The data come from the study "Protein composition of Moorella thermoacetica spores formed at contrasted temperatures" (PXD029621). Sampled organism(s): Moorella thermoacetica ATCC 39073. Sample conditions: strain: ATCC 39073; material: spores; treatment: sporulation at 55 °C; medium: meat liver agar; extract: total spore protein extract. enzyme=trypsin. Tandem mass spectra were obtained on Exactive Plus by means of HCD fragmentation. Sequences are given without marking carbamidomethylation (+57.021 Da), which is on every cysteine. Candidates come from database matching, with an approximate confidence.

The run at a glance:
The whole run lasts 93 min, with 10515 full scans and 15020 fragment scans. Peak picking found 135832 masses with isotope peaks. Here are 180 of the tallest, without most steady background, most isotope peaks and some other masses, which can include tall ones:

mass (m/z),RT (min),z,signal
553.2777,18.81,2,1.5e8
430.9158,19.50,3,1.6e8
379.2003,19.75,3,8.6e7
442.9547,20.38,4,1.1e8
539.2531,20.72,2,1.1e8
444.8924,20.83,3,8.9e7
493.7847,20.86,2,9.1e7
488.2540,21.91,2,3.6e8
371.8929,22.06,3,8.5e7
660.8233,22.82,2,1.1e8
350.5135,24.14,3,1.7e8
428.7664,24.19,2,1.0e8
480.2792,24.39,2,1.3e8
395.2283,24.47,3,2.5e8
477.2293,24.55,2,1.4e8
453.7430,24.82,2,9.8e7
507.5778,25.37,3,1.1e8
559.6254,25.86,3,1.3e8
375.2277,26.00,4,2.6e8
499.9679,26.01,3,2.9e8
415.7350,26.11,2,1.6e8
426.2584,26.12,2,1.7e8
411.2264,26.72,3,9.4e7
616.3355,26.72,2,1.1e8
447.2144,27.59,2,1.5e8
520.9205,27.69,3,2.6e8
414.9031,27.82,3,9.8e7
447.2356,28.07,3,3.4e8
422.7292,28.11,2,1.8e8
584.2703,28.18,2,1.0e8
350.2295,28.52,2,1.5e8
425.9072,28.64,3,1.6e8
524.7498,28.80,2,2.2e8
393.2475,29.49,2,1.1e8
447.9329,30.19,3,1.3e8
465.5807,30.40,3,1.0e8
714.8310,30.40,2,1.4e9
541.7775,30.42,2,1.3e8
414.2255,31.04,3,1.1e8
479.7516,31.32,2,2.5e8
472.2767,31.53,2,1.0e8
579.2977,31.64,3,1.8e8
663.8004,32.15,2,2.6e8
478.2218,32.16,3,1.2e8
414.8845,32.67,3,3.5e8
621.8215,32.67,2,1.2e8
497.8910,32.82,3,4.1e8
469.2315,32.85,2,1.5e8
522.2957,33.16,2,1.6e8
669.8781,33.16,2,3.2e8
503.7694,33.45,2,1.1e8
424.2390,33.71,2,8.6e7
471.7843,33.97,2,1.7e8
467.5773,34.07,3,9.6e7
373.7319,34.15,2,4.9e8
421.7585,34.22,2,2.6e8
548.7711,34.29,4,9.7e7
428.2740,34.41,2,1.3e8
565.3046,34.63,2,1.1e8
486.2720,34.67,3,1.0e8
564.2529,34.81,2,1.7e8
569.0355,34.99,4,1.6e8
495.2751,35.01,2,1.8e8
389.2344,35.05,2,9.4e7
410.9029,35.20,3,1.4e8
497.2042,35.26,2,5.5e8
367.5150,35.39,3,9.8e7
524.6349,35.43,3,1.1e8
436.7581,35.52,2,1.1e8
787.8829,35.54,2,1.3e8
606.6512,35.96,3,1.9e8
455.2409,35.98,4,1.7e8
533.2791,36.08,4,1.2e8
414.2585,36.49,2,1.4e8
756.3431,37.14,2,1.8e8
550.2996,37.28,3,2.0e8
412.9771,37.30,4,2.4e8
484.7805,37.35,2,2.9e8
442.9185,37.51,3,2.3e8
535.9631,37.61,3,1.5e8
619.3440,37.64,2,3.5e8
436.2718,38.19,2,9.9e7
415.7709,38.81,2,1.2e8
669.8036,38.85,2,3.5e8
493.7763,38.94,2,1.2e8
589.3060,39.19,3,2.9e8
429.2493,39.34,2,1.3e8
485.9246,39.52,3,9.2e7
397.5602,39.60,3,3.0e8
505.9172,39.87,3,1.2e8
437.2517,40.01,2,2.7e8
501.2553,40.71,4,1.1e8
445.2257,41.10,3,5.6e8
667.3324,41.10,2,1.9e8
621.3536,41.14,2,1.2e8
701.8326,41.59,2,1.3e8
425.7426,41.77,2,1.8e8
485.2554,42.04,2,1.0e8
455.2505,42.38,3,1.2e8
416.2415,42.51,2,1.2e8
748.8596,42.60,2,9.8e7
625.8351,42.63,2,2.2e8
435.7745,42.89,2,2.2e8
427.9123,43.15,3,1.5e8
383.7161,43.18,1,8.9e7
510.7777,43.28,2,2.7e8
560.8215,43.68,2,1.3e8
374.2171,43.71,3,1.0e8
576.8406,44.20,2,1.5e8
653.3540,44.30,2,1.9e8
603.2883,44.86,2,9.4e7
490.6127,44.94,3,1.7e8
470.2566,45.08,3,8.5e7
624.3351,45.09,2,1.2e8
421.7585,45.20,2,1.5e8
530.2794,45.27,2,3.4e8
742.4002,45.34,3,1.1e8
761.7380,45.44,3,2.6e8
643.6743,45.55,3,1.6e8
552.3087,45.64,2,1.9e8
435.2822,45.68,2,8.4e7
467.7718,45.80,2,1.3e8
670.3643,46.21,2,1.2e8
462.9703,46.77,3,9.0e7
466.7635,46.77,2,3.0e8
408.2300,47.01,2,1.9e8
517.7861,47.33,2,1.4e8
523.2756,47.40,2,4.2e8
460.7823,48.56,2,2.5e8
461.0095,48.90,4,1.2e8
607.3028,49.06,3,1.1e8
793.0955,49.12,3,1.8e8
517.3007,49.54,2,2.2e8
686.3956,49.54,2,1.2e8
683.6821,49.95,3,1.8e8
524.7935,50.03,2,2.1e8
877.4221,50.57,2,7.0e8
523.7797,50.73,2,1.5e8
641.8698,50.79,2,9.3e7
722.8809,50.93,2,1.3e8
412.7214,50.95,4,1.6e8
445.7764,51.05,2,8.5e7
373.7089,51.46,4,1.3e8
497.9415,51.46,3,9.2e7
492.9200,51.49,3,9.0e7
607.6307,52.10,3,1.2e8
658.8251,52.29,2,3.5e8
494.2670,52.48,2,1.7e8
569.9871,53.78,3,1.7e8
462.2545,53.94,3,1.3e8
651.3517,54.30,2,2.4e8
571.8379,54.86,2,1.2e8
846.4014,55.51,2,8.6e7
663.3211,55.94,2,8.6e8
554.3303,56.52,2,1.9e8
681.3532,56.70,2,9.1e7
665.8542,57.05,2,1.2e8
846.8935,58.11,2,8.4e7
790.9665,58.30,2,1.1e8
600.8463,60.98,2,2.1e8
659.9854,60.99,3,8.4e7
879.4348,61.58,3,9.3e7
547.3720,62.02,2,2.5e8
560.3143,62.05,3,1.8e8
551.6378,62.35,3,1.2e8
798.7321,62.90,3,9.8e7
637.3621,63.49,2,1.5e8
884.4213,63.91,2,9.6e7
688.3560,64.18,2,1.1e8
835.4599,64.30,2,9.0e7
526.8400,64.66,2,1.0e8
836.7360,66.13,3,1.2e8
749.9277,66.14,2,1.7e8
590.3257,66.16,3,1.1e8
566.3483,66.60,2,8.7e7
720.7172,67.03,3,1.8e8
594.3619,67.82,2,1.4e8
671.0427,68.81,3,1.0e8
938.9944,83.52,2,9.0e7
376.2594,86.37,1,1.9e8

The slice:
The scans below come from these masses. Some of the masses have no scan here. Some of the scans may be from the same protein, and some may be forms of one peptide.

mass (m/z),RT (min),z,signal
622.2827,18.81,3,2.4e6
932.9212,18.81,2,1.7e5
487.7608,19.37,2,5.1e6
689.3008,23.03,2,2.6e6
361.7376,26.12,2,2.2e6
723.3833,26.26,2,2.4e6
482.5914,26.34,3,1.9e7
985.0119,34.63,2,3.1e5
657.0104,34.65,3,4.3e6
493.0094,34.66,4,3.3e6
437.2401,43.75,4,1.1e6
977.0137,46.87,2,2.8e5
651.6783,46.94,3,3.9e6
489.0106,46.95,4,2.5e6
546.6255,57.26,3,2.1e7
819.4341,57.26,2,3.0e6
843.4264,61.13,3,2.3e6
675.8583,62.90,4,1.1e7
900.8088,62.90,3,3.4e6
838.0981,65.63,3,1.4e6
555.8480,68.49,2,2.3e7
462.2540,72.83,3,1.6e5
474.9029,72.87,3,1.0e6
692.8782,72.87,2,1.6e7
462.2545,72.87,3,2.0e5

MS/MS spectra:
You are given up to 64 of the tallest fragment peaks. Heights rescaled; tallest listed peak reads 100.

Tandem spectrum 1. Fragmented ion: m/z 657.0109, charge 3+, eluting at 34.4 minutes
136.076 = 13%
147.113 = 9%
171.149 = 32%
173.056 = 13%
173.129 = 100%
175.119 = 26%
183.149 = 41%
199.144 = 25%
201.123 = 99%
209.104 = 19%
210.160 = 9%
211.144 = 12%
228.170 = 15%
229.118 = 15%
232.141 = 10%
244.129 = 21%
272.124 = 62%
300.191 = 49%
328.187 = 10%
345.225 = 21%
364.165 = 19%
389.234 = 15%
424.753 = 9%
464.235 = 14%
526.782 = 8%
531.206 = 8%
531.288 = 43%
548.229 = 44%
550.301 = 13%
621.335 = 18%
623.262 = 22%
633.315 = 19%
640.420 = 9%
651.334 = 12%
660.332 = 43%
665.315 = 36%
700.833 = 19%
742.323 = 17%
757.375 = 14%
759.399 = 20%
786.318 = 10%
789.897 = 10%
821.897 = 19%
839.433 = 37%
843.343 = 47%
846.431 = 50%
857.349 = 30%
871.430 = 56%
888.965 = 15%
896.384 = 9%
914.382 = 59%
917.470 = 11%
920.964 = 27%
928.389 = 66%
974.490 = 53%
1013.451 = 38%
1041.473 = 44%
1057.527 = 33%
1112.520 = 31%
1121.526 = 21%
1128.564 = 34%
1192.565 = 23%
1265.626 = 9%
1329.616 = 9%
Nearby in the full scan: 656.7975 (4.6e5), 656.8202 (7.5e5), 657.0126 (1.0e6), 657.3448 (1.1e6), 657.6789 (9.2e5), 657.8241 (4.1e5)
Match: KVVEIAHAM(+15.99)GASVEGELGR (99%)
From: Fructose-bisphosphate aldolase (Moth_2404, Q2RFV3)
Ions assigned:
136.076 = 13% [n/a]
147.113 = 9% [n/a]
171.149 = 32% [n/a]
173.056 = 13% [n/a]
173.129 = 100% [n/a]
175.119 = 26% [y1]
183.149 = 41% [n/a]
199.144 = 25% [n/a]
201.123 = 99% [n/a]
209.104 = 19% [n/a]
210.160 = 9% [b2-H2O]
211.144 = 12% [b2-NH3]
228.170 = 15% [b2]
229.118 = 15% [n/a]
232.141 = 10% [y2]
244.129 = 21% [n/a]
272.124 = 62% [n/a]
300.191 = 49% [n/a]
328.187 = 10% [internal VVE]
345.225 = 21% [y3]
364.165 = 19% [n/a]
389.234 = 15% [b7 2+]
424.753 = 9% [b8 2+]
464.235 = 14% [n/a]
526.782 = 8% [b10 2+]
531.206 = 8% [n/a]
531.288 = 43% [y5]
548.229 = 44% [n/a]
550.301 = 13% [n/a]
621.335 = 18% [n/a]
623.262 = 22% [n/a]
633.315 = 19% [y13-CH4SO 2+]
640.420 = 9% [n/a]
651.334 = 12% [prec-NH3 3+]
660.332 = 43% [y6]
665.315 = 36% [y13 2+]
700.833 = 19% [y14 2+]
742.323 = 17% [n/a]
757.375 = 14% [y15 2+]
759.399 = 20% [y7]
786.318 = 10% [n/a]
789.897 = 10% [y16-CH4SO 2+]
821.897 = 19% [y16 2+]
839.433 = 37% [y17-CH4SO 2+]
843.343 = 47% [n/a]
846.431 = 50% [y8]
857.349 = 30% [n/a]
871.430 = 56% [y17 2+]
888.965 = 15% [y18-CH4SO 2+]
896.384 = 9% [n/a]
914.382 = 59% [n/a]
917.470 = 11% [y9]
920.964 = 27% [y18 2+]
928.389 = 66% [n/a]
974.490 = 53% [y10]
1013.451 = 38% [n/a]
1041.473 = 44% [n/a]
1057.527 = 33% [y11-CH4SO]
1112.520 = 31% [n/a]
1121.526 = 21% [y11]
1128.564 = 34% [y12-CH4SO]
1192.565 = 23% [y12]
1265.626 = 9% [y13-CH4SO]
1329.616 = 9% [y13]

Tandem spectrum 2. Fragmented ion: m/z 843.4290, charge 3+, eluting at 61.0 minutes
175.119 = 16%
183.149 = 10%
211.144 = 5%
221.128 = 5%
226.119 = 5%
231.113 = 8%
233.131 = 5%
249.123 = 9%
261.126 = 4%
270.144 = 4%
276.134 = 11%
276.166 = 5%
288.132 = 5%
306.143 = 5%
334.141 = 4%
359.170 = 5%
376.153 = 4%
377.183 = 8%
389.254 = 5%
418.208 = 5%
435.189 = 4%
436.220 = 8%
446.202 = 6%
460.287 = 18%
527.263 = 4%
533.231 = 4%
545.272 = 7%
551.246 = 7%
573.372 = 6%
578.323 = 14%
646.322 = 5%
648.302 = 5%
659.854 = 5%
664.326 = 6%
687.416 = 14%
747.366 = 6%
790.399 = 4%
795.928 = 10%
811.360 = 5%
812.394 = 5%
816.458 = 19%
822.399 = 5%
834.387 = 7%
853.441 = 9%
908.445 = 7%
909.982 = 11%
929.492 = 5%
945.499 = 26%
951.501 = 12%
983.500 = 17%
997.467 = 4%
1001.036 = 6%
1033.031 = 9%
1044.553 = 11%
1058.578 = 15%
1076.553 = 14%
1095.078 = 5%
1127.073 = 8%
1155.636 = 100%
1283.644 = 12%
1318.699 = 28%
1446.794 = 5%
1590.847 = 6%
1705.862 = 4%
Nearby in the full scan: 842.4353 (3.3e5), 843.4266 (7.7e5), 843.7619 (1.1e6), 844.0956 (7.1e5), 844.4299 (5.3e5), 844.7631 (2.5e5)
Match: AGFTSVM(+15.99)IDGSKYPLEENIALTR (99%)
From: Fructose-bisphosphate aldolase (Moth_2404, Q2RFV3)
Ions assigned:
175.119 = 16% [y1]
183.149 = 10% [internal PL-CO]
211.144 = 5% [internal PL]
221.128 = 5% [internal FT-CO]
226.119 = 5% [n/a]
231.113 = 8% [internal FT-H2O]
233.131 = 5% [internal M(+15.99)I-CO]
249.123 = 9% [internal FT]
261.126 = 4% [internal M(+15.99)I]
270.144 = 4% [n/a]
276.134 = 11% [b3]
276.166 = 5% [y2]
288.132 = 5% [internal GFT-H2O]
306.143 = 5% [internal GFT]
334.141 = 4% [internal SVM(+15.99)]
359.170 = 5% [b4-H2O]
376.153 = 4% [internal M(+15.99)ID]
377.183 = 8% [b4]
389.254 = 5% [y3]
418.208 = 5% [n/a]
435.189 = 4% [internal TSVM(+15.99)]
436.220 = 8% [internal GSKY]
446.202 = 6% [b5-H2O]
460.287 = 18% [y4]
527.263 = 4% [n/a]
533.231 = 4% [n/a]
545.272 = 7% [b6-H2O]
551.246 = 7% [n/a]
573.372 = 6% [y5]
578.323 = 14% [y10 2+]
646.322 = 5% [b7-CH4SO]
648.302 = 5% [n/a]
659.854 = 5% [y11 2+]
664.326 = 6% [n/a]
687.416 = 14% [y6]
747.366 = 6% [n/a]
790.399 = 4% [n/a]
795.928 = 10% [y14 2+]
811.360 = 5% [n/a]
812.394 = 5% [n/a]
816.458 = 19% [y7]
822.399 = 5% [n/a]
834.387 = 7% [n/a]
853.441 = 9% [y15 2+]
908.445 = 7% [n/a]
909.982 = 11% [y16 2+]
929.492 = 5% [n/a]
945.499 = 26% [y8]
951.501 = 12% [y17-CH4SO 2+]
983.500 = 17% [y17 2+]
997.467 = 4% [n/a]
1001.036 = 6% [y18-CH4SO 2+]
1033.031 = 9% [y18 2+]
1044.553 = 11% [y19-CH4SO 2+]
1058.578 = 15% [y9]
1076.553 = 14% [y19 2+]
1095.078 = 5% [n/a]
1127.073 = 8% [n/a]
1155.636 = 100% [y10]
1283.644 = 12% [n/a]
1318.699 = 28% [y11]
1446.794 = 5% [y12]
1590.847 = 6% [y14]
1705.862 = 4% [y15]

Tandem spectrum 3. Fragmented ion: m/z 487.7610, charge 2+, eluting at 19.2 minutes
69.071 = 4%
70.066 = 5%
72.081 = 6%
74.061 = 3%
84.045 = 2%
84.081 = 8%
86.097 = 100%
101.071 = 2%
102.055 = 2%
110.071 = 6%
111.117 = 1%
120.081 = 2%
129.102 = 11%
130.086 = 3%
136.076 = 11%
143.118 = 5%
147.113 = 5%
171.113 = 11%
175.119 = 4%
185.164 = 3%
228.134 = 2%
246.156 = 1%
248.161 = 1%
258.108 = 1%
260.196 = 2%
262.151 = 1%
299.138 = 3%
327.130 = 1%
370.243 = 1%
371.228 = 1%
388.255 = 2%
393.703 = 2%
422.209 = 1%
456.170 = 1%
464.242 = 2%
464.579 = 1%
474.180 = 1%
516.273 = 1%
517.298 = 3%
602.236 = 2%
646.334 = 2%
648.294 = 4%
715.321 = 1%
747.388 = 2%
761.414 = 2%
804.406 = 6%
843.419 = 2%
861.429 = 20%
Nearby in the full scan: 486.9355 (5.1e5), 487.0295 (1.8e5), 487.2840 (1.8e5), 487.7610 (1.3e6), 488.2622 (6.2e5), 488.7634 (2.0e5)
Match: IGGTEEQIK (99%)
From: Fructose-bisphosphate aldolase (Moth_2404, Q2RFV3)
Ions assigned:
69.071 = 4% [n/a]
70.066 = 5% [n/a]
72.081 = 6% [n/a]
74.061 = 3% [immonium T]
84.045 = 2% [immonium E-H2O]
84.081 = 8% [immonium K-NH3]
86.097 = 100% [immonium L/I]
101.071 = 2% [immonium Q]
102.055 = 2% [immonium E]
110.071 = 6% [n/a]
111.117 = 1% [n/a]
120.081 = 2% [n/a]
129.102 = 11% [y1-H2O]
130.086 = 3% [y1-NH3]
136.076 = 11% [n/a]
143.118 = 5% [a2]
147.113 = 5% [y1]
171.113 = 11% [b2]
175.119 = 4% [n/a]
185.164 = 3% [n/a]
228.134 = 2% [b3]
246.156 = 1% [n/a]
248.161 = 1% [n/a]
258.108 = 1% [internal EQ]
260.196 = 2% [y2]
262.151 = 1% [n/a]
299.138 = 3% [n/a]
327.130 = 1% [n/a]
370.243 = 1% [y3-H2O]
371.228 = 1% [y3-NH3]
388.255 = 2% [y3]
393.703 = 2% [y7-H2O 2+]
422.209 = 1% [y8-H2O 2+]
456.170 = 1% [n/a]
464.242 = 2% [n/a]
464.579 = 1% [n/a]
474.180 = 1% [n/a]
516.273 = 1% [n/a]
517.298 = 3% [y4]
602.236 = 2% [n/a]
646.334 = 2% [y5]
648.294 = 4% [n/a]
715.321 = 1% [b7]
747.388 = 2% [y6]
761.414 = 2% [n/a]
804.406 = 6% [y7]
843.419 = 2% [y8-H2O]
861.429 = 20% [y8]

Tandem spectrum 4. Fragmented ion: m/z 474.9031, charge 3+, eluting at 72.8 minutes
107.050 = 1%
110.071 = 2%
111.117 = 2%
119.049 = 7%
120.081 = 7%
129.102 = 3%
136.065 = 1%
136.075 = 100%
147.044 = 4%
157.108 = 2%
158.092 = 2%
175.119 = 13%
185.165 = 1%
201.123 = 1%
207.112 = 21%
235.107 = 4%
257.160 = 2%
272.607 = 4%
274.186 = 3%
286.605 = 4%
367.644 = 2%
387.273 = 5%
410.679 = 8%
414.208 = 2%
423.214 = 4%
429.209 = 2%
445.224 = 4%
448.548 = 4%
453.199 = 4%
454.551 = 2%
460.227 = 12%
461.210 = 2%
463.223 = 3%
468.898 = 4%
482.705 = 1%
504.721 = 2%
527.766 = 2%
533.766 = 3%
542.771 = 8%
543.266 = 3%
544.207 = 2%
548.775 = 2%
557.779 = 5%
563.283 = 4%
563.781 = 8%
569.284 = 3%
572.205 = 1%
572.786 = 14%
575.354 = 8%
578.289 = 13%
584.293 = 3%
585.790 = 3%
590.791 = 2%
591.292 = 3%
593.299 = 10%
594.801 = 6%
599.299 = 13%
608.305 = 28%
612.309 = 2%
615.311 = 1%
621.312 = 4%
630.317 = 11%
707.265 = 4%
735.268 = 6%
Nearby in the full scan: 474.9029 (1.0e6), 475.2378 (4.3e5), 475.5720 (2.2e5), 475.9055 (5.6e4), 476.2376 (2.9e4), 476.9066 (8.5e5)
Match: YAGLEYITSLVR plus a calcium ion in place of two protons (+37.947 Da), site not determined (90%)
From: Fructose-bisphosphate aldolase (Moth_2404, Q2RFV3)
Ions assigned:
107.050 = 1% [n/a]
110.071 = 2% [n/a]
111.117 = 2% [n/a]
119.049 = 7% [n/a]
120.081 = 7% [n/a]
129.102 = 3% [n/a]
136.065 = 1% [n/a]
136.075 = 100% [immonium Y]
147.044 = 4% [n/a]
157.108 = 2% [y1-H2O]
158.092 = 2% [y1-NH3]
175.119 = 13% [y1]
185.165 = 1% [n/a]
201.123 = 1% [internal SL]
207.112 = 21% [a2]
235.107 = 4% [b2]
257.160 = 2% [y2-NH3]
272.607 = 4% [n/a]
274.186 = 3% [y2]
286.605 = 4% [n/a]
367.644 = 2% [n/a]
387.273 = 5% [y3]
410.679 = 8% [n/a]
414.208 = 2% [n/a]
423.214 = 4% [n/a]
429.209 = 2% [n/a]
445.224 = 4% [n/a]
448.548 = 4% [n/a]
453.199 = 4% [n/a]
454.551 = 2% [n/a]
460.227 = 12% [n/a]
461.210 = 2% [n/a]
463.223 = 3% [n/a]
468.898 = 4% [prec-H2O 3+]
482.705 = 1% [n/a]
504.721 = 2% [n/a]
527.766 = 2% [n/a]
533.766 = 3% [n/a]
542.771 = 8% [n/a]
543.266 = 3% [n/a]
544.207 = 2% [a5]
548.775 = 2% [n/a]
557.779 = 5% [y9-NH3 2+]
563.283 = 4% [n/a]
563.781 = 8% [n/a]
569.284 = 3% [n/a]
572.205 = 1% [b5]
572.786 = 14% [n/a]
575.354 = 8% [y5]
578.289 = 13% [n/a]
584.293 = 3% [n/a]
585.790 = 3% [y10-H2O 2+]
590.791 = 2% [n/a]
591.292 = 3% [n/a]
593.299 = 10% [n/a]
594.801 = 6% [y10 2+]
599.299 = 13% [n/a]
608.305 = 28% [n/a]
612.309 = 2% [n/a]
615.311 = 1% [n/a]
621.312 = 4% [y11-H2O 2+]
630.317 = 11% [y11 2+]
707.265 = 4% [n/a]
735.268 = 6% [b6]

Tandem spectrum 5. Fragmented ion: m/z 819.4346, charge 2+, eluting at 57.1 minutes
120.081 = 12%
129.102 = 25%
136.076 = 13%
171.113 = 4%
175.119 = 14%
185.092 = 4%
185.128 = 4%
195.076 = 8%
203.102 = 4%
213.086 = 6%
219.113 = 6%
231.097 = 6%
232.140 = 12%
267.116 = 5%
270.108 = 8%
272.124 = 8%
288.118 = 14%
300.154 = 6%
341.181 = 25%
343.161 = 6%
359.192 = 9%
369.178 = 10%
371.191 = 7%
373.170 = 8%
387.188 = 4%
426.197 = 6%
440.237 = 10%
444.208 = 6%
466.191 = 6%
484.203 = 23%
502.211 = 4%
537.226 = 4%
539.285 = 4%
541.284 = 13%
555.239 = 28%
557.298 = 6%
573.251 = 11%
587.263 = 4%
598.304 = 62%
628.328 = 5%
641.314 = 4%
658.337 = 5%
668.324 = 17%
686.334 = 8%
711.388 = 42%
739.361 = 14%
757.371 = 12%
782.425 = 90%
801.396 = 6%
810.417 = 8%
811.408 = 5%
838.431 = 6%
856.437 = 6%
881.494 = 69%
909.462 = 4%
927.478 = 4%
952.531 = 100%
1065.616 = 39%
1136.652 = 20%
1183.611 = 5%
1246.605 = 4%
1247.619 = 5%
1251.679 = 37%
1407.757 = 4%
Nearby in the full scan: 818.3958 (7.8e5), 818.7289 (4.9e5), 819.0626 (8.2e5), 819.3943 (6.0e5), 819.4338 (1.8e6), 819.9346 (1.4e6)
Match: ETGVDALAVAIGTAHGR (99%)
From: Fructose-bisphosphate aldolase (Moth_2404, Q2RFV3)
Ions assigned:
120.081 = 12% [n/a]
129.102 = 25% [n/a]
136.076 = 13% [n/a]
171.113 = 4% [internal AV]
175.119 = 14% [y1]
185.092 = 4% [n/a]
185.128 = 4% [internal AL]
195.076 = 8% [n/a]
203.102 = 4% [a2]
213.086 = 6% [b2-H2O]
219.113 = 6% [n/a]
231.097 = 6% [b2]
232.140 = 12% [y2]
267.116 = 5% [n/a]
270.108 = 8% [b3-H2O]
272.124 = 8% [internal GVD]
288.118 = 14% [b3]
300.154 = 6% [internal DAL]
341.181 = 25% [n/a]
343.161 = 6% [internal GVDA]
359.192 = 9% [a4]
369.178 = 10% [b4-H2O]
371.191 = 7% [internal DALA]
373.170 = 8% [internal TGVD]
387.188 = 4% [b4]
426.197 = 6% [n/a]
440.237 = 10% [y4]
444.208 = 6% [n/a]
466.191 = 6% [n/a]
484.203 = 23% [b5-H2O]
502.211 = 4% [b5]
537.226 = 4% [n/a]
539.285 = 4% [n/a]
541.284 = 13% [y5]
555.239 = 28% [b6-H2O]
557.298 = 6% [n/a]
573.251 = 11% [b6]
587.263 = 4% [n/a]
598.304 = 62% [y6]
628.328 = 5% [n/a]
641.314 = 4% [n/a]
658.337 = 5% [a7]
668.324 = 17% [b7-H2O]
686.334 = 8% [b7]
711.388 = 42% [y7]
739.361 = 14% [b8-H2O]
757.371 = 12% [b8]
782.425 = 90% [y8]
801.396 = 6% [n/a]
810.417 = 8% [n/a]
811.408 = 5% [n/a]
838.431 = 6% [b9-H2O]
856.437 = 6% [b9]
881.494 = 69% [y9]
909.462 = 4% [b10-H2O]
927.478 = 4% [b10]
952.531 = 100% [y10]
1065.616 = 39% [y11]
1136.652 = 20% [y12]
1183.611 = 5% [n/a]
1246.605 = 4% [n/a]
1247.619 = 5% [n/a]
1251.679 = 37% [y13]
1407.757 = 4% [y15]

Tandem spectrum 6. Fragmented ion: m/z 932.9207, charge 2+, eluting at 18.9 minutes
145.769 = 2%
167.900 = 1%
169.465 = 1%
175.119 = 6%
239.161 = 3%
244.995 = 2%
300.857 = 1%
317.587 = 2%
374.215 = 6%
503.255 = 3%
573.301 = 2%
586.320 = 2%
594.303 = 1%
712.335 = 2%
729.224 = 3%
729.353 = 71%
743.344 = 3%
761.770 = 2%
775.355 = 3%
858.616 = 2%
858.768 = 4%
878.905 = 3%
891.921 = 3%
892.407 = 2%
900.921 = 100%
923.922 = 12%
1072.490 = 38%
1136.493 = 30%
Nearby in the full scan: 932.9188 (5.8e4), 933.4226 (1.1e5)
Match: VSEREATM(+15.99)TDPEEAQR (90%)
From: Fructose-bisphosphate aldolase (Moth_2404, Q2RFV3)
Ions assigned:
145.769 = 2% [n/a]
167.900 = 1% [n/a]
169.465 = 1% [n/a]
175.119 = 6% [y1]
239.161 = 3% [n/a]
244.995 = 2% [n/a]
300.857 = 1% [n/a]
317.587 = 2% [n/a]
374.215 = 6% [y3]
503.255 = 3% [y4]
573.301 = 2% [n/a]
586.320 = 2% [n/a]
594.303 = 1% [n/a]
712.335 = 2% [y6-NH3]
729.224 = 3% [n/a]
729.353 = 71% [y6]
743.344 = 3% [n/a]
761.770 = 2% [n/a]
775.355 = 3% [y13 2+]
858.616 = 2% [n/a]
858.768 = 4% [n/a]
878.905 = 3% [n/a]
891.921 = 3% [n/a]
892.407 = 2% [n/a]
900.921 = 100% [prec-CH4SO 2+]
923.922 = 12% [prec-H2O 2+]
1072.490 = 38% [b10-CH4SO]
1136.493 = 30% [b10]

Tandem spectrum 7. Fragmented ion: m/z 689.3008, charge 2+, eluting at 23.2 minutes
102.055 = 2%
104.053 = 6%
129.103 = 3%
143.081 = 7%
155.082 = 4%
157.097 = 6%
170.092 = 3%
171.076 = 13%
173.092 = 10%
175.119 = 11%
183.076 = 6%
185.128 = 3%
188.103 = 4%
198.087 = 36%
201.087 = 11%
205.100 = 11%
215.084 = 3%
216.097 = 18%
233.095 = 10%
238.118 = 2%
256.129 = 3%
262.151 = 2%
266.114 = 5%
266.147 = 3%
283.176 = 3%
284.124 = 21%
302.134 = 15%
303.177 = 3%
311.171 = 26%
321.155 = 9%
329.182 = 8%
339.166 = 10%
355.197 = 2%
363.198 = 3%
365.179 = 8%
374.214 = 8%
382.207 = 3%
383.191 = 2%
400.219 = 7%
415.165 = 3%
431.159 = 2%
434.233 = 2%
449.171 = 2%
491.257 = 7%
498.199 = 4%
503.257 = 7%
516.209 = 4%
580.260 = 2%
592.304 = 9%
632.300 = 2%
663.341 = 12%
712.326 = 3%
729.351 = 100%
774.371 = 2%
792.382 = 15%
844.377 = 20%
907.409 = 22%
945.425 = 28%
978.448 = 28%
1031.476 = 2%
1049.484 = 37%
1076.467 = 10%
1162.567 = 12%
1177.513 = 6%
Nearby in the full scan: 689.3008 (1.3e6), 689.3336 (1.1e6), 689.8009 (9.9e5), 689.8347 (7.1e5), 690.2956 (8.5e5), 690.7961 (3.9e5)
Against scan 6, the neutral mass is about 487.24 Da lighter. Shared peaks include that scan's y1, y3, y4 and y6.
Match: EATMTDPEEAQR (99%)
From: Fructose-bisphosphate aldolase (Moth_2404, Q2RFV3)
Ions assigned:
102.055 = 2% [a1]
104.053 = 6% [immonium M]
129.103 = 3% [n/a]
143.081 = 7% [n/a]
155.082 = 4% [n/a]
157.097 = 6% [n/a]
170.092 = 3% [n/a]
171.076 = 13% [n/a]
173.092 = 10% [a2]
175.119 = 11% [y1]
183.076 = 6% [b2-H2O]
185.128 = 3% [n/a]
188.103 = 4% [n/a]
198.087 = 36% [n/a]
201.087 = 11% [b2]
205.100 = 11% [internal TM-CO]
215.084 = 3% [internal TM-H2O]
216.097 = 18% [n/a]
233.095 = 10% [internal TM]
238.118 = 2% [n/a]
256.129 = 3% [n/a]
262.151 = 2% [n/a]
266.114 = 5% [n/a]
266.147 = 3% [n/a]
283.176 = 3% [n/a]
284.124 = 21% [b3-H2O]
302.134 = 15% [b3]
303.177 = 3% [y2]
311.171 = 26% [n/a]
321.155 = 9% [n/a]
329.182 = 8% [n/a]
339.166 = 10% [n/a]
355.197 = 2% [n/a]
363.198 = 3% [n/a]
365.179 = 8% [y6 2+]
374.214 = 8% [y3]
382.207 = 3% [n/a]
383.191 = 2% [n/a]
400.219 = 7% [n/a]
415.165 = 3% [b4-H2O]
431.159 = 2% [n/a]
434.233 = 2% [n/a]
449.171 = 2% [internal TMTD]
491.257 = 7% [n/a]
498.199 = 4% [n/a]
503.257 = 7% [y4]
516.209 = 4% [b5-H2O]
580.260 = 2% [y10-H2O 2+]
592.304 = 9% [n/a]
632.300 = 2% [y5]
663.341 = 12% [n/a]
712.326 = 3% [y6-NH3]
729.351 = 100% [y6]
774.371 = 2% [n/a]
792.382 = 15% [n/a]
844.377 = 20% [y7]
907.409 = 22% [n/a]
945.425 = 28% [y8]
978.448 = 28% [n/a]
1031.476 = 2% [n/a]
1049.484 = 37% [n/a]
1076.467 = 10% [y9]
1162.567 = 12% [n/a]
1177.513 = 6% [y10]

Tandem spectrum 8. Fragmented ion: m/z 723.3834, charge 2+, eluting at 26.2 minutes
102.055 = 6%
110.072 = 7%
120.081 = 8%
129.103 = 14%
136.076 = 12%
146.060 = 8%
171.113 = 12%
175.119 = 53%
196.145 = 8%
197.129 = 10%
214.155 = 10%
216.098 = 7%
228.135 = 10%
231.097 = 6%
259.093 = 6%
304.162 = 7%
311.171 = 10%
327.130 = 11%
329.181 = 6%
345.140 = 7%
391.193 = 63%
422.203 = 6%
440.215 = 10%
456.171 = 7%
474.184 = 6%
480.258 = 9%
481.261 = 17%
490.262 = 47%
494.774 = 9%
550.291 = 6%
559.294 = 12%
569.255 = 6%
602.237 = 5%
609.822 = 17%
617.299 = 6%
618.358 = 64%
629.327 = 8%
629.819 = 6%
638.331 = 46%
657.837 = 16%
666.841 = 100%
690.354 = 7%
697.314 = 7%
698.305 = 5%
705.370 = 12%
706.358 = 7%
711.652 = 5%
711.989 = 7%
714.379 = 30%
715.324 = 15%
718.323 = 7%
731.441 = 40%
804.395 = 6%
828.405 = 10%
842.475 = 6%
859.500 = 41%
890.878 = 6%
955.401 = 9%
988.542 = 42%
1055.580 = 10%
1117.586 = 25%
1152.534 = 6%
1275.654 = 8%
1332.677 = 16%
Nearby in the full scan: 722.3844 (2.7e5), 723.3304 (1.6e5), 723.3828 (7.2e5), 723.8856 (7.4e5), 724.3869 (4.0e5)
Relative to scan 3, the neutral mass is about 471.24 Da heavier. Recurring here: scan 3's b2, b3 and b7. Moved by the same mass: scan 3's y1 to 618.358 (y5 here), y2 to 731.441 (y6 here), y3 to 859.500 (y7 here), y4 to 988.542 (y8 here), y5 to 1117.586 (y9 here).
Match: IGGTEEQIKVSER (99%)
From: Fructose-bisphosphate aldolase (Moth_2404, Q2RFV3)
Ions assigned:
102.055 = 6% [immonium E]
110.072 = 7% [n/a]
120.081 = 8% [n/a]
129.103 = 14% [n/a]
136.076 = 12% [n/a]
146.060 = 8% [n/a]
171.113 = 12% [b2]
175.119 = 53% [y1]
196.145 = 8% [n/a]
197.129 = 10% [n/a]
214.155 = 10% [n/a]
216.098 = 7% [internal GGT]
228.135 = 10% [b3]
231.097 = 6% [internal TE]
259.093 = 6% [internal EE]
304.162 = 7% [y2]
311.171 = 10% [b4-H2O]
327.130 = 11% [n/a]
329.181 = 6% [b4]
345.140 = 7% [internal GGTE]
391.193 = 63% [y3]
422.203 = 6% [n/a]
440.215 = 10% [b5-H2O]
456.171 = 7% [n/a]
474.184 = 6% [n/a]
480.258 = 9% [n/a]
481.261 = 17% [n/a]
490.262 = 47% [y4]
494.774 = 9% [y8 2+]
550.291 = 6% [y9-H2O 2+]
559.294 = 12% [y9 2+]
569.255 = 6% [b6-H2O]
602.237 = 5% [n/a]
609.822 = 17% [y10 2+]
617.299 = 6% [n/a]
618.358 = 64% [y5]
629.327 = 8% [y11-H2O 2+]
629.819 = 6% [y11-NH3 2+]
638.331 = 46% [y11 2+]
657.837 = 16% [y12-H2O 2+]
666.841 = 100% [y12 2+]
690.354 = 7% [n/a]
697.314 = 7% [b7-H2O]
698.305 = 5% [b7-NH3]
705.370 = 12% [n/a]
706.358 = 7% [n/a]
711.652 = 5% [n/a]
711.989 = 7% [n/a]
714.379 = 30% [prec-H2O 2+]
715.324 = 15% [b7]
718.323 = 7% [n/a]
731.441 = 40% [y6]
804.395 = 6% [n/a]
828.405 = 10% [b8]
842.475 = 6% [y7-NH3]
859.500 = 41% [y7]
890.878 = 6% [n/a]
955.401 = 9% [n/a]
988.542 = 42% [y8]
1055.580 = 10% [b10]
1117.586 = 25% [y9]
1152.534 = 6% [n/a]
1275.654 = 8% [y11]
1332.677 = 16% [y12]

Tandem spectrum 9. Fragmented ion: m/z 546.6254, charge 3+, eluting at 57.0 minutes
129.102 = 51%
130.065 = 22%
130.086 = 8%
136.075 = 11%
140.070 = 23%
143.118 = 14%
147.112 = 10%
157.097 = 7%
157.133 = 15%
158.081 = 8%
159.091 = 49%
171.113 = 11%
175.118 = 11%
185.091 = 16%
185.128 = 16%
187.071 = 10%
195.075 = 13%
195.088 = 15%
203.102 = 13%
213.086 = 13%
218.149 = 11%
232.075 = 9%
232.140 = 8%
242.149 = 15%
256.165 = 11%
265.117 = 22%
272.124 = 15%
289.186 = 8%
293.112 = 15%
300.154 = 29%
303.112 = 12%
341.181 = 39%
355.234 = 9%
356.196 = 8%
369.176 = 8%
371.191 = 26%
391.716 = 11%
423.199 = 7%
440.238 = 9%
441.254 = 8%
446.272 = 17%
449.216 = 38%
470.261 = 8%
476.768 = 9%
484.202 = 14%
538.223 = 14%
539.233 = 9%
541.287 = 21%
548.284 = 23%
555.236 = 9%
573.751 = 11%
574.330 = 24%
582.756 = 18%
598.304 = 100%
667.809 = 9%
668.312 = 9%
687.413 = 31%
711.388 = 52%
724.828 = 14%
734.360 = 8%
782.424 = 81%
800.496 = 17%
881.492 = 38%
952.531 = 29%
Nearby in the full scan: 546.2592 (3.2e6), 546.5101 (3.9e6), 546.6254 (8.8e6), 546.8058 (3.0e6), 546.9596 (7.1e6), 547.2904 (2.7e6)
The same neutral mass as scan 5, in a different charge state and at about the same time. Recurring here: that scan's y2, y4, y5, y6, y7, y8, y9 and y10.
Match: ETGVDALAVAIGTAHGR (99%)
From: Fructose-bisphosphate aldolase (Moth_2404, Q2RFV3)
Ions assigned:
129.102 = 51% [n/a]
130.065 = 22% [n/a]
130.086 = 8% [n/a]
136.075 = 11% [n/a]
140.070 = 23% [n/a]
143.118 = 14% [n/a]
147.112 = 10% [n/a]
157.097 = 7% [n/a]
157.133 = 15% [n/a]
158.081 = 8% [n/a]
159.091 = 49% [n/a]
171.113 = 11% [n/a]
175.118 = 11% [y1]
185.091 = 16% [n/a]
185.128 = 16% [n/a]
187.071 = 10% [n/a]
195.075 = 13% [n/a]
195.088 = 15% [n/a]
203.102 = 13% [a2]
213.086 = 13% [b2-H2O]
218.149 = 11% [n/a]
232.075 = 9% [n/a]
232.140 = 8% [y2]
242.149 = 15% [internal AVA]
256.165 = 11% [internal ALA]
265.117 = 22% [n/a]
272.124 = 15% [internal GVD]
289.186 = 8% [n/a]
293.112 = 15% [n/a]
300.154 = 29% [internal DAL]
303.112 = 12% [n/a]
341.181 = 39% [n/a]
355.234 = 9% [internal ALAV]
356.196 = 8% [y7 2+]
369.176 = 8% [b4-H2O]
371.191 = 26% [internal DALA]
391.716 = 11% [y8 2+]
423.199 = 7% [n/a]
440.238 = 9% [y4]
441.254 = 8% [y9 2+]
446.272 = 17% [n/a]
449.216 = 38% [n/a]
470.261 = 8% [n/a]
476.768 = 9% [y10 2+]
484.202 = 14% [b5-H2O]
538.223 = 14% [n/a]
539.233 = 9% [n/a]
541.287 = 21% [y5]
548.284 = 23% [n/a]
555.236 = 9% [b6-H2O]
573.751 = 11% [n/a]
574.330 = 24% [n/a]
582.756 = 18% [n/a]
598.304 = 100% [y6]
667.809 = 9% [n/a]
668.312 = 9% [n/a]
687.413 = 31% [n/a]
711.388 = 52% [y7]
724.828 = 14% [n/a]
734.360 = 8% [n/a]
782.424 = 81% [y8]
800.496 = 17% [n/a]
881.492 = 38% [y9]
952.531 = 29% [y10]

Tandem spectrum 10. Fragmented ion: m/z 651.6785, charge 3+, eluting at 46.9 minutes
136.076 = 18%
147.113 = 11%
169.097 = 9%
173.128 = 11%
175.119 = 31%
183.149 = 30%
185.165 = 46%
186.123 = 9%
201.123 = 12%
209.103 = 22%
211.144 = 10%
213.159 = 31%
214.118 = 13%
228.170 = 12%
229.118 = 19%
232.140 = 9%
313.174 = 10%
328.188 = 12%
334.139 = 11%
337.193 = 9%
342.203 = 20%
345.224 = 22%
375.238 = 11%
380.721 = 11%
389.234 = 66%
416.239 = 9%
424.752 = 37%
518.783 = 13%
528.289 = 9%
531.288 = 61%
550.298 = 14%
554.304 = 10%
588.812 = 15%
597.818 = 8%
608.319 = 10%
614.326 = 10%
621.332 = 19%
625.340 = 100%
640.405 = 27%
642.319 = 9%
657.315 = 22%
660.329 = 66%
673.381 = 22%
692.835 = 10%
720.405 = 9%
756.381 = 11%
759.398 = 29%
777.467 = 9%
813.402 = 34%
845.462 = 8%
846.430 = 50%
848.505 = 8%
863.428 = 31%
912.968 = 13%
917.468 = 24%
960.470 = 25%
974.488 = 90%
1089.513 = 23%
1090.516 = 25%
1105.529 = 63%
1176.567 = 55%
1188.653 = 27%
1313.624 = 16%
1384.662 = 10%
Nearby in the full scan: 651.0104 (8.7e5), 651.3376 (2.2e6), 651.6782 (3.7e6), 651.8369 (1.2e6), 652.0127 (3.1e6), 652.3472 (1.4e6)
Compared with scan 1, this peptide measures about 16.00 Da lighter. The peaks in common include scan 1's y2, y3, y5, y6, y7, y8, y9 and y10. Shifted by that mass, divided by the ion's charge: scan 1's b10 2+ to 518.783, y11 to 1105.529, y12 to 1176.567, y13 to 1313.624, y13 2+ to 657.315.
Match: KVVEIAHAMGASVEGELGR (99%)
From: Fructose-bisphosphate aldolase (Moth_2404, Q2RFV3)
Ions assigned:
136.076 = 18% [n/a]
147.113 = 11% [n/a]
169.097 = 9% [n/a]
173.128 = 11% [n/a]
175.119 = 31% [y1]
183.149 = 30% [n/a]
185.165 = 46% [n/a]
186.123 = 9% [n/a]
201.123 = 12% [internal VE-CO]
209.103 = 22% [internal AH]
211.144 = 10% [b2-NH3]
213.159 = 31% [n/a]
214.118 = 13% [n/a]
228.170 = 12% [b2]
229.118 = 19% [internal VE]
232.140 = 9% [y2]
313.174 = 10% [n/a]
328.188 = 12% [internal VVE]
334.139 = 11% [n/a]
337.193 = 9% [n/a]
342.203 = 20% [internal VEI]
345.224 = 22% [y3]
375.238 = 11% [n/a]
380.721 = 11% [b7-NH3 2+]
389.234 = 66% [b7 2+]
416.239 = 9% [b8-NH3 2+]
424.752 = 37% [b8 2+]
518.783 = 13% [b10 2+]
528.289 = 9% [n/a]
531.288 = 61% [y5]
550.298 = 14% [n/a]
554.304 = 10% [b11 2+]
588.812 = 15% [b12-H2O 2+]
597.818 = 8% [b12 2+]
608.319 = 10% [n/a]
614.326 = 10% [n/a]
621.332 = 19% [n/a]
625.340 = 100% [n/a]
640.405 = 27% [b6]
642.319 = 9% [y6-H2O]
657.315 = 22% [y13 2+]
660.329 = 66% [y6]
673.381 = 22% [n/a]
692.835 = 10% [y14 2+]
720.405 = 9% [n/a]
756.381 = 11% [n/a]
759.398 = 29% [y7]
777.467 = 9% [b7]
813.402 = 34% [n/a]
845.462 = 8% [n/a]
846.430 = 50% [y8]
848.505 = 8% [b8]
863.428 = 31% [y17 2+]
912.968 = 13% [y18 2+]
917.468 = 24% [y9]
960.470 = 25% [n/a]
974.488 = 90% [y10]
1089.513 = 23% [n/a]
1090.516 = 25% [n/a]
1105.529 = 63% [y11]
1176.567 = 55% [y12]
1188.653 = 27% [n/a]
1313.624 = 16% [y13]
1384.662 = 10% [y14]

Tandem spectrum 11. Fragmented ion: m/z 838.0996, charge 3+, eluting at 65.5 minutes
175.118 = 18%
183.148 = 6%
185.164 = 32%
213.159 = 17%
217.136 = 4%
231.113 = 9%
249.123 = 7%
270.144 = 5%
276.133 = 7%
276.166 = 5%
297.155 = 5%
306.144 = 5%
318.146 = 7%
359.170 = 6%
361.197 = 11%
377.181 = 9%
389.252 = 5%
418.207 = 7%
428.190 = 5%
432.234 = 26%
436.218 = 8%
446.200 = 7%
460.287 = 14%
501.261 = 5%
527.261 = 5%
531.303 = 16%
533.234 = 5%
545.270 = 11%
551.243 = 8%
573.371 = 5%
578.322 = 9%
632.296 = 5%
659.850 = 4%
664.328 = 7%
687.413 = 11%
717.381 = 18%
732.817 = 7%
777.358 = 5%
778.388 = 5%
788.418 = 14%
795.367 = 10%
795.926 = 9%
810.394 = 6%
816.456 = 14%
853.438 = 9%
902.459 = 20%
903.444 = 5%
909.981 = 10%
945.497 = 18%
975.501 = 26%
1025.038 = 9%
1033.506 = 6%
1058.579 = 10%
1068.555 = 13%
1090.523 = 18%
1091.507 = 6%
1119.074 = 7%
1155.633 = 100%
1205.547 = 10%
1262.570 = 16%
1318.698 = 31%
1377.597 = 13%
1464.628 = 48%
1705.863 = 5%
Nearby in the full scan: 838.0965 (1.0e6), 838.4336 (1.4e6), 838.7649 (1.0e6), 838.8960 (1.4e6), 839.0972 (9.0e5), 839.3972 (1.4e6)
Relative to scan 2, this peptide measures about 15.99 Da lighter. Recurring here: that scan's y10, y10 2+, y11, y11 2+, y14 2+, y15, y15 2+ and y16 2+. Shifted by that mass, divided by the ion's charge: scan 2's y17 2+ to 975.501, y18 2+ to 1025.038, y19 2+ to 1068.555.
Match: AGFTSVMIDGSKYPLEENIALTR (99%)
From: Fructose-bisphosphate aldolase (Moth_2404, Q2RFV3)
Ions assigned:
175.118 = 18% [y1]
183.148 = 6% [n/a]
185.164 = 32% [n/a]
213.159 = 17% [n/a]
217.136 = 4% [n/a]
231.113 = 9% [internal FT-H2O]
249.123 = 7% [internal FT]
270.144 = 5% [n/a]
276.133 = 7% [b3]
276.166 = 5% [y2]
297.155 = 5% [n/a]
306.144 = 5% [internal GFT]
318.146 = 7% [internal SVM]
359.170 = 6% [b4-H2O]
361.197 = 11% [n/a]
377.181 = 9% [b4]
389.252 = 5% [y3]
418.207 = 7% [n/a]
428.190 = 5% [n/a]
432.234 = 26% [n/a]
436.218 = 8% [internal GSKY]
446.200 = 7% [b5-H2O]
460.287 = 14% [y4]
501.261 = 5% [n/a]
527.261 = 5% [n/a]
531.303 = 16% [n/a]
533.234 = 5% [n/a]
545.270 = 11% [b6-H2O]
551.243 = 8% [n/a]
573.371 = 5% [y5]
578.322 = 9% [y10 2+]
632.296 = 5% [n/a]
659.850 = 4% [y11 2+]
664.328 = 7% [n/a]
687.413 = 11% [y6]
717.381 = 18% [n/a]
732.817 = 7% [n/a]
777.358 = 5% [n/a]
778.388 = 5% [n/a]
788.418 = 14% [n/a]
795.367 = 10% [n/a]
795.926 = 9% [y14 2+]
810.394 = 6% [n/a]
816.456 = 14% [y7]
853.438 = 9% [y15 2+]
902.459 = 20% [n/a]
903.444 = 5% [n/a]
909.981 = 10% [y16 2+]
945.497 = 18% [y8]
975.501 = 26% [y17 2+]
1025.038 = 9% [y18 2+]
1033.506 = 6% [n/a]
1058.579 = 10% [y9]
1068.555 = 13% [y19 2+]
1090.523 = 18% [n/a]
1091.507 = 6% [n/a]
1119.074 = 7% [n/a]
1155.633 = 100% [y10]
1205.547 = 10% [n/a]
1262.570 = 16% [n/a]
1318.698 = 31% [y11]
1377.597 = 13% [n/a]
1464.628 = 48% [n/a]
1705.863 = 5% [y15]

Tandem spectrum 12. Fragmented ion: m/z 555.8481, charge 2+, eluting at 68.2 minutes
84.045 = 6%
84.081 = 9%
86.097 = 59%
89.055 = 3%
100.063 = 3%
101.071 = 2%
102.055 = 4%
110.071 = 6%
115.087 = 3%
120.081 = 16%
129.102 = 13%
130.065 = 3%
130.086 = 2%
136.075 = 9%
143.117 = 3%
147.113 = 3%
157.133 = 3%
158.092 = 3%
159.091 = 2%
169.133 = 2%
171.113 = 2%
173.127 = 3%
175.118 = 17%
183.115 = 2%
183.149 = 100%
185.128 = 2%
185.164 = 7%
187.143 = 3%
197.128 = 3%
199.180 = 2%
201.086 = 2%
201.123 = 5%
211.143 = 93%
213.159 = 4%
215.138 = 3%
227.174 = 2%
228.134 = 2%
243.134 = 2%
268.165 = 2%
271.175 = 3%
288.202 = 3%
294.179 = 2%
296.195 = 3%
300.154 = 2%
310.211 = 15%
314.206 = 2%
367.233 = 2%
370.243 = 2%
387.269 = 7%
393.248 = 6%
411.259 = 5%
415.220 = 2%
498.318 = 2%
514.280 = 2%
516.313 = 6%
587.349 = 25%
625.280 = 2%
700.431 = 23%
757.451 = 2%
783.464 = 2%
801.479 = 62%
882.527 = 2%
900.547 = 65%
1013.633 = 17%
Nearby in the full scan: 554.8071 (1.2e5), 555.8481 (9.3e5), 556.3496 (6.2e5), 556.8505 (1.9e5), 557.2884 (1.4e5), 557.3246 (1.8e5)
Match: PLVTLAEVLR (99%)
From: Fructose-bisphosphate aldolase (Moth_2404, Q2RFV3)
Ions assigned:
84.045 = 6% [immonium E-H2O]
84.081 = 9% [n/a]
86.097 = 59% [immonium L/I]
89.055 = 3% [n/a]
100.063 = 3% [n/a]
101.071 = 2% [n/a]
102.055 = 4% [immonium E]
110.071 = 6% [n/a]
115.087 = 3% [n/a]
120.081 = 16% [n/a]
129.102 = 13% [n/a]
130.065 = 3% [n/a]
130.086 = 2% [n/a]
136.075 = 9% [n/a]
143.117 = 3% [n/a]
147.113 = 3% [n/a]
157.133 = 3% [internal LA-CO]
158.092 = 3% [y1-NH3]
159.091 = 2% [n/a]
169.133 = 2% [n/a]
171.113 = 2% [n/a]
173.127 = 3% [internal VT-CO]
175.118 = 17% [y1]
183.115 = 2% [n/a]
183.149 = 100% [a2]
185.128 = 2% [internal LA]
185.164 = 7% [internal LV-CO]
187.143 = 3% [internal TL-CO]
197.128 = 3% [internal TL-H2O]
199.180 = 2% [n/a]
201.086 = 2% [internal AE]
201.123 = 5% [internal VT]
211.143 = 93% [b2]
213.159 = 4% [internal LV]
215.138 = 3% [internal TL]
227.174 = 2% [n/a]
228.134 = 2% [n/a]
243.134 = 2% [n/a]
268.165 = 2% [n/a]
271.175 = 3% [y2-NH3]
288.202 = 3% [y2]
294.179 = 2% [y5 2+]
296.195 = 3% [internal LVT-H2O]
300.154 = 2% [internal AEV]
310.211 = 15% [b3]
314.206 = 2% [internal LVT]
367.233 = 2% [n/a]
370.243 = 2% [y3-NH3]
387.269 = 7% [y3]
393.248 = 6% [b4-H2O]
411.259 = 5% [b4]
415.220 = 2% [internal TLAE]
498.318 = 2% [y9-H2O 2+]
514.280 = 2% [n/a]
516.313 = 6% [y4]
587.349 = 25% [y5]
625.280 = 2% [n/a]
700.431 = 23% [y6]
757.451 = 2% [n/a]
783.464 = 2% [y7-H2O]
801.479 = 62% [y7]
882.527 = 2% [n/a]
900.547 = 65% [y8]
1013.633 = 17% [y9]

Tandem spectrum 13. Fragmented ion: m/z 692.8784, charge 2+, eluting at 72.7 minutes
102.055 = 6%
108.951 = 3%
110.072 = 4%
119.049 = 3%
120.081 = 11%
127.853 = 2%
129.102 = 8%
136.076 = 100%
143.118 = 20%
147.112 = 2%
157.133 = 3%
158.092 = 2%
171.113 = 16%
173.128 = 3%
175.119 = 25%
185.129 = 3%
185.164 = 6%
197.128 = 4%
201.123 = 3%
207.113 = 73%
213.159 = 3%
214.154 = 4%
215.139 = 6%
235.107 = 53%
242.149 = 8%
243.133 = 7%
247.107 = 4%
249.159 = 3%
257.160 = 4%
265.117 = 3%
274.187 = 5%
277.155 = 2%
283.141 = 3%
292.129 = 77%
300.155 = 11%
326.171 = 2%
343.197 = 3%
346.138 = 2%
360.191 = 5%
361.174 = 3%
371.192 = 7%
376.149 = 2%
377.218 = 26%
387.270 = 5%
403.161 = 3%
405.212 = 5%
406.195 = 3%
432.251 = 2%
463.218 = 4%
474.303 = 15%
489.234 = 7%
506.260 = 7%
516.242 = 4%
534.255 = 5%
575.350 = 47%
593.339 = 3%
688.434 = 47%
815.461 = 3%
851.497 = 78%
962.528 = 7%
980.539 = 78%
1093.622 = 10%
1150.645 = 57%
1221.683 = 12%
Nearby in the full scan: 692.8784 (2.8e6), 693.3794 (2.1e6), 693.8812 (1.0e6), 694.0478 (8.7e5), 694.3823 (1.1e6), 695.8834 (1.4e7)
Compared with scan 4, this peptide measures about 37.95 Da lighter. Shared peaks include scan 4's b2, y1, y2, y3 and y5. Moved by the same mass: scan 4's b5 to 534.255.
Match: YAGLEYITSLVR (99%)
From: Fructose-bisphosphate aldolase (Moth_2404, Q2RFV3)
Ions assigned:
102.055 = 6% [immonium E]
108.951 = 3% [n/a]
110.072 = 4% [n/a]
119.049 = 3% [n/a]
120.081 = 11% [n/a]
127.853 = 2% [n/a]
129.102 = 8% [n/a]
136.076 = 100% [immonium Y]
143.118 = 20% [internal GL-CO]
147.112 = 2% [n/a]
157.133 = 3% [n/a]
158.092 = 2% [y1-NH3]
171.113 = 16% [internal GL]
173.128 = 3% [internal SL-CO]
175.119 = 25% [y1]
185.129 = 3% [n/a]
185.164 = 6% [internal LV-CO]
197.128 = 4% [internal IT-H2O]
201.123 = 3% [internal SL]
207.113 = 73% [a2]
213.159 = 3% [internal LV]
214.154 = 4% [n/a]
215.139 = 6% [internal IT]
235.107 = 53% [b2]
242.149 = 8% [internal AGL]
243.133 = 7% [internal LE]
247.107 = 4% [n/a]
249.159 = 3% [internal YI-CO]
257.160 = 4% [y2-NH3]
265.117 = 3% [n/a]
274.187 = 5% [y2]
277.155 = 2% [internal YI]
283.141 = 3% [n/a]
292.129 = 77% [b3]
300.155 = 11% [internal GLE]
326.171 = 2% [n/a]
343.197 = 3% [n/a]
346.138 = 2% [n/a]
360.191 = 5% [n/a]
361.174 = 3% [n/a]
371.192 = 7% [internal AGLE]
376.149 = 2% [n/a]
377.218 = 26% [a4]
387.270 = 5% [y3]
403.161 = 3% [n/a]
405.212 = 5% [b4]
406.195 = 3% [internal LEY]
432.251 = 2% [n/a]
463.218 = 4% [internal GLEY]
474.303 = 15% [y4]
489.234 = 7% [n/a]
506.260 = 7% [a5]
516.242 = 4% [b5-H2O]
534.255 = 5% [b5]
575.350 = 47% [y5]
593.339 = 3% [n/a]
688.434 = 47% [y6]
815.461 = 3% [n/a]
851.497 = 78% [y7]
962.528 = 7% [y8-H2O]
980.539 = 78% [y8]
1093.622 = 10% [y9]
1150.645 = 57% [y10]
1221.683 = 12% [y11]

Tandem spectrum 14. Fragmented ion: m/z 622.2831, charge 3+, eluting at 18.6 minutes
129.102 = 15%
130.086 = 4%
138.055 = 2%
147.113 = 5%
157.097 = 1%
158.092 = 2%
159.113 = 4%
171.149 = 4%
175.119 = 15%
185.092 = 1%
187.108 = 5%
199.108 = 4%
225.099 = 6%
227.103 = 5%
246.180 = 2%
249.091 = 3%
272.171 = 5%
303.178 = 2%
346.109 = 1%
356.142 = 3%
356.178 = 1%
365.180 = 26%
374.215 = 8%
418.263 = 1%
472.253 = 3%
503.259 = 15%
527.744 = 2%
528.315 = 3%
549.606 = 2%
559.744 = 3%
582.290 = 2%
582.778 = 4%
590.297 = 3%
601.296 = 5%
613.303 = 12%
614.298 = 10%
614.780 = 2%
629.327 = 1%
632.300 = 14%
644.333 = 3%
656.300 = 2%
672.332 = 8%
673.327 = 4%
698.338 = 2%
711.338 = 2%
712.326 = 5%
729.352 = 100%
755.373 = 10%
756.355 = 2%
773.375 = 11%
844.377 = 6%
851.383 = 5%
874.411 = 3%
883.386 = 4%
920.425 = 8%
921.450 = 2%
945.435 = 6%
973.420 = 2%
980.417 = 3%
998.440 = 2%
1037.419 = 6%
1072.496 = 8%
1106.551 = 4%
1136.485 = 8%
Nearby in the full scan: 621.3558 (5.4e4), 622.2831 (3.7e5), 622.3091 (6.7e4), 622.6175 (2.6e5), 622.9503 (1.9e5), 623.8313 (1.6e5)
Same neutral mass as scan 6, at another charge and at about the same time. Recurring here: scan 6's b10, y1, y3, y4 and y6.
Match: VSEREATM(+15.99)TDPEEAQR (99%)
From: Fructose-bisphosphate aldolase (Moth_2404, Q2RFV3)
Ions assigned:
129.102 = 15% [n/a]
130.086 = 4% [n/a]
138.055 = 2% [n/a]
147.113 = 5% [n/a]
157.097 = 1% [n/a]
158.092 = 2% [y1-NH3]
159.113 = 4% [a2]
171.149 = 4% [n/a]
175.119 = 15% [y1]
185.092 = 1% [n/a]
187.108 = 5% [b2]
199.108 = 4% [internal PE-CO]
225.099 = 6% [n/a]
227.103 = 5% [internal PE]
246.180 = 2% [n/a]
249.091 = 3% [internal TM(+15.99)]
272.171 = 5% [n/a]
303.178 = 2% [y2]
346.109 = 1% [n/a]
356.142 = 3% [n/a]
356.178 = 1% [y6-H2O 2+]
365.180 = 26% [y6 2+]
374.215 = 8% [y3]
418.263 = 1% [n/a]
472.253 = 3% [b4]
503.259 = 15% [y4]
527.744 = 2% [n/a]
528.315 = 3% [n/a]
549.606 = 2% [n/a]
559.744 = 3% [b10-H2O 2+]
582.290 = 2% [n/a]
582.778 = 4% [n/a]
590.297 = 3% [n/a]
601.296 = 5% [b5]
613.303 = 12% [n/a]
614.298 = 10% [n/a]
614.780 = 2% [n/a]
629.327 = 1% [n/a]
632.300 = 14% [y5]
644.333 = 3% [a6]
656.300 = 2% [n/a]
672.332 = 8% [b6]
673.327 = 4% [n/a]
698.338 = 2% [n/a]
711.338 = 2% [y6-H2O]
712.326 = 5% [y6-NH3]
729.352 = 100% [y6]
755.373 = 10% [b7-H2O]
756.355 = 2% [b7-NH3]
773.375 = 11% [b7]
844.377 = 6% [y7]
851.383 = 5% [y15-CH4SO 2+]
874.411 = 3% [n/a]
883.386 = 4% [y15 2+]
920.425 = 8% [b8]
921.450 = 2% [n/a]
945.435 = 6% [y8]
973.420 = 2% [n/a]
980.417 = 3% [n/a]
998.440 = 2% [n/a]
1037.419 = 6% [n/a]
1072.496 = 8% [b10-CH4SO]
1106.551 = 4% [n/a]
1136.485 = 8% [b10]

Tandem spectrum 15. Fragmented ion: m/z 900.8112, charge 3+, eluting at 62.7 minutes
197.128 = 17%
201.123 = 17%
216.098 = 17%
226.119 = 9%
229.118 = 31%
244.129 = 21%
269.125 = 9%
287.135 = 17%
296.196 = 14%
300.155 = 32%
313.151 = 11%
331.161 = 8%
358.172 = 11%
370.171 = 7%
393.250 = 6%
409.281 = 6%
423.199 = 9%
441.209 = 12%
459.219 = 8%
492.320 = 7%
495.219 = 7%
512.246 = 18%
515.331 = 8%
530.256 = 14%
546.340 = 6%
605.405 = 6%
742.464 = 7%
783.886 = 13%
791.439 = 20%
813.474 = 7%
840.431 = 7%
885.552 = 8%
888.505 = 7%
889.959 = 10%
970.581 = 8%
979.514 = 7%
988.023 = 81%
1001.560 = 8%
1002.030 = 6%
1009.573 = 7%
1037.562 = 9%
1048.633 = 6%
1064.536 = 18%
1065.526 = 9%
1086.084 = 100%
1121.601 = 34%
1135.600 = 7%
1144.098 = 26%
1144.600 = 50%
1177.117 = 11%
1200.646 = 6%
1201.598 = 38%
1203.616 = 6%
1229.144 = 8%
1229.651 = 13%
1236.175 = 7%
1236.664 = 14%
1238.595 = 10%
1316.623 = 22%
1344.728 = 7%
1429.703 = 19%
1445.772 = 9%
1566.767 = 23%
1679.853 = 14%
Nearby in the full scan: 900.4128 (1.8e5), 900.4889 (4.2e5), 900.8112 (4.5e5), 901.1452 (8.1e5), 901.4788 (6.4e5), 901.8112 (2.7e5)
Match: TAASQAPVPVVLHLDHGTDFEQVLR (99%)
From: Fructose-bisphosphate aldolase (Moth_2404, Q2RFV3)
Ions assigned:
197.128 = 17% [internal PV]
201.123 = 17% [internal LD-CO]
216.098 = 17% [internal SQ]
226.119 = 9% [b3-H2O]
229.118 = 31% [internal LD]
244.129 = 21% [b3]
269.125 = 9% [internal ASQ-H2O]
287.135 = 17% [internal ASQ]
296.196 = 14% [internal VPV]
300.155 = 32% [n/a]
313.151 = 11% [b4-H2O]
331.161 = 8% [b4]
358.172 = 11% [internal AASQ]
370.171 = 7% [n/a]
393.250 = 6% [internal PVPV]
409.281 = 6% [internal PVVL]
423.199 = 9% [internal LDHG]
441.209 = 12% [b5-H2O]
459.219 = 8% [b5]
492.320 = 7% [internal PVPVV]
495.219 = 7% [n/a]
512.246 = 18% [b6-H2O]
515.331 = 8% [y4]
530.256 = 14% [b6]
546.340 = 6% [internal PVVLH]
605.405 = 6% [internal PVPVVL]
742.464 = 7% [n/a]
783.886 = 13% [y13 2+]
791.439 = 20% [y6]
813.474 = 7% [n/a]
840.431 = 7% [y14 2+]
885.552 = 8% [n/a]
888.505 = 7% [n/a]
889.959 = 10% [y15 2+]
970.581 = 8% [n/a]
979.514 = 7% [y17-NH3 2+]
988.023 = 81% [y17 2+]
1001.560 = 8% [n/a]
1002.030 = 6% [n/a]
1009.573 = 7% [n/a]
1037.562 = 9% [y18 2+]
1048.633 = 6% [n/a]
1064.536 = 18% [y9]
1065.526 = 9% [n/a]
1086.084 = 100% [y19 2+]
1121.601 = 34% [y20 2+]
1135.600 = 7% [n/a]
1144.098 = 26% [n/a]
1144.600 = 50% [n/a]
1177.117 = 11% [y21-NH3 2+]
1200.646 = 6% [n/a]
1201.598 = 38% [y10]
1203.616 = 6% [n/a]
1229.144 = 8% [y22 2+]
1229.651 = 13% [y22 2+ 13C]
1236.175 = 7% [n/a]
1236.664 = 14% [n/a]
1238.595 = 10% [n/a]
1316.623 = 22% [y11]
1344.728 = 7% [n/a]
1429.703 = 19% [y12]
1445.772 = 9% [n/a]
1566.767 = 23% [y13]
1679.853 = 14% [y14]

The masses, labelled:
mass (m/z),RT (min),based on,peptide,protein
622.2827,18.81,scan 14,VSEREATM(+15.99)TDPEEAQR,Fructose-bisphosphate aldolase (Q2RFV3)
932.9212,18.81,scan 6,VSEREATM(+15.99)TDPEEAQR,Fructose-bisphosphate aldolase (Q2RFV3)
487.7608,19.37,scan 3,IGGTEEQIK,Fructose-bisphosphate aldolase (Q2RFV3)
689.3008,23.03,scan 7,EATMTDPEEAQR,Fructose-bisphosphate aldolase (Q2RFV3)
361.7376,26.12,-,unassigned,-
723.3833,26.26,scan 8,IGGTEEQIKVSER,Fructose-bisphosphate aldolase (Q2RFV3)
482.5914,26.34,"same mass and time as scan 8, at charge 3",IGGTEEQIKVSER,Fructose-bisphosphate aldolase (Q2RFV3)
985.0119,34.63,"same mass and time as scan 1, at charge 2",KVVEIAHAM(+15.99)GASVEGELGR,Fructose-bisphosphate aldolase (Q2RFV3)
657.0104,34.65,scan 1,KVVEIAHAM(+15.99)GASVEGELGR,Fructose-bisphosphate aldolase (Q2RFV3)
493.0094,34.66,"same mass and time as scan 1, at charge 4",KVVEIAHAM(+15.99)GASVEGELGR,Fructose-bisphosphate aldolase (Q2RFV3)
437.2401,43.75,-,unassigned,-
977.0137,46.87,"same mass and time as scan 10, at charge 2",KVVEIAHAMGASVEGELGR,Fructose-bisphosphate aldolase (Q2RFV3)
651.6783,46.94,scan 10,KVVEIAHAMGASVEGELGR,Fructose-bisphosphate aldolase (Q2RFV3)
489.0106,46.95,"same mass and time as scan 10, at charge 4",KVVEIAHAMGASVEGELGR,Fructose-bisphosphate aldolase (Q2RFV3)
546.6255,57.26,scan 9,ETGVDALAVAIGTAHGR,Fructose-bisphosphate aldolase (Q2RFV3)
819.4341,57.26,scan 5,ETGVDALAVAIGTAHGR,Fructose-bisphosphate aldolase (Q2RFV3)
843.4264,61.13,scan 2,AGFTSVM(+15.99)IDGSKYPLEENIALTR,Fructose-bisphosphate aldolase (Q2RFV3)
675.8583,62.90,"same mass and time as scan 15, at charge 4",TAASQAPVPVVLHLDHGTDFEQVLR,Fructose-bisphosphate aldolase (Q2RFV3)
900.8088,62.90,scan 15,TAASQAPVPVVLHLDHGTDFEQVLR,Fructose-bisphosphate aldolase (Q2RFV3)
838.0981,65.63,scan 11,AGFTSVMIDGSKYPLEENIALTR,Fructose-bisphosphate aldolase (Q2RFV3)
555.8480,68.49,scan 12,PLVTLAEVLR,Fructose-bisphosphate aldolase (Q2RFV3)
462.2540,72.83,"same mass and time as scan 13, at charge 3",YAGLEYITSLVR,Fructose-bisphosphate aldolase (Q2RFV3)
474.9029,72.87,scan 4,"YAGLEYITSLVR plus a calcium ion in place of two protons (+37.947 Da), site not determined",Fructose-bisphosphate aldolase (Q2RFV3)
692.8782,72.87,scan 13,YAGLEYITSLVR,Fructose-bisphosphate aldolase (Q2RFV3)
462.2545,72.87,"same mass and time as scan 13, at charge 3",YAGLEYITSLVR,Fructose-bisphosphate aldolase (Q2RFV3)

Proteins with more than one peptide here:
- Scans 1, 2, 3, 4, 5, 6, 7, 8, 9, 10, 11, 12, 13, 14 and 15: 10 peptides of Fructose-bisphosphate aldolase (Moth_2404, Q2RFV3). These scans cover residues 2-11, 56-92, 96-162 and 166-182 of its 286 residues.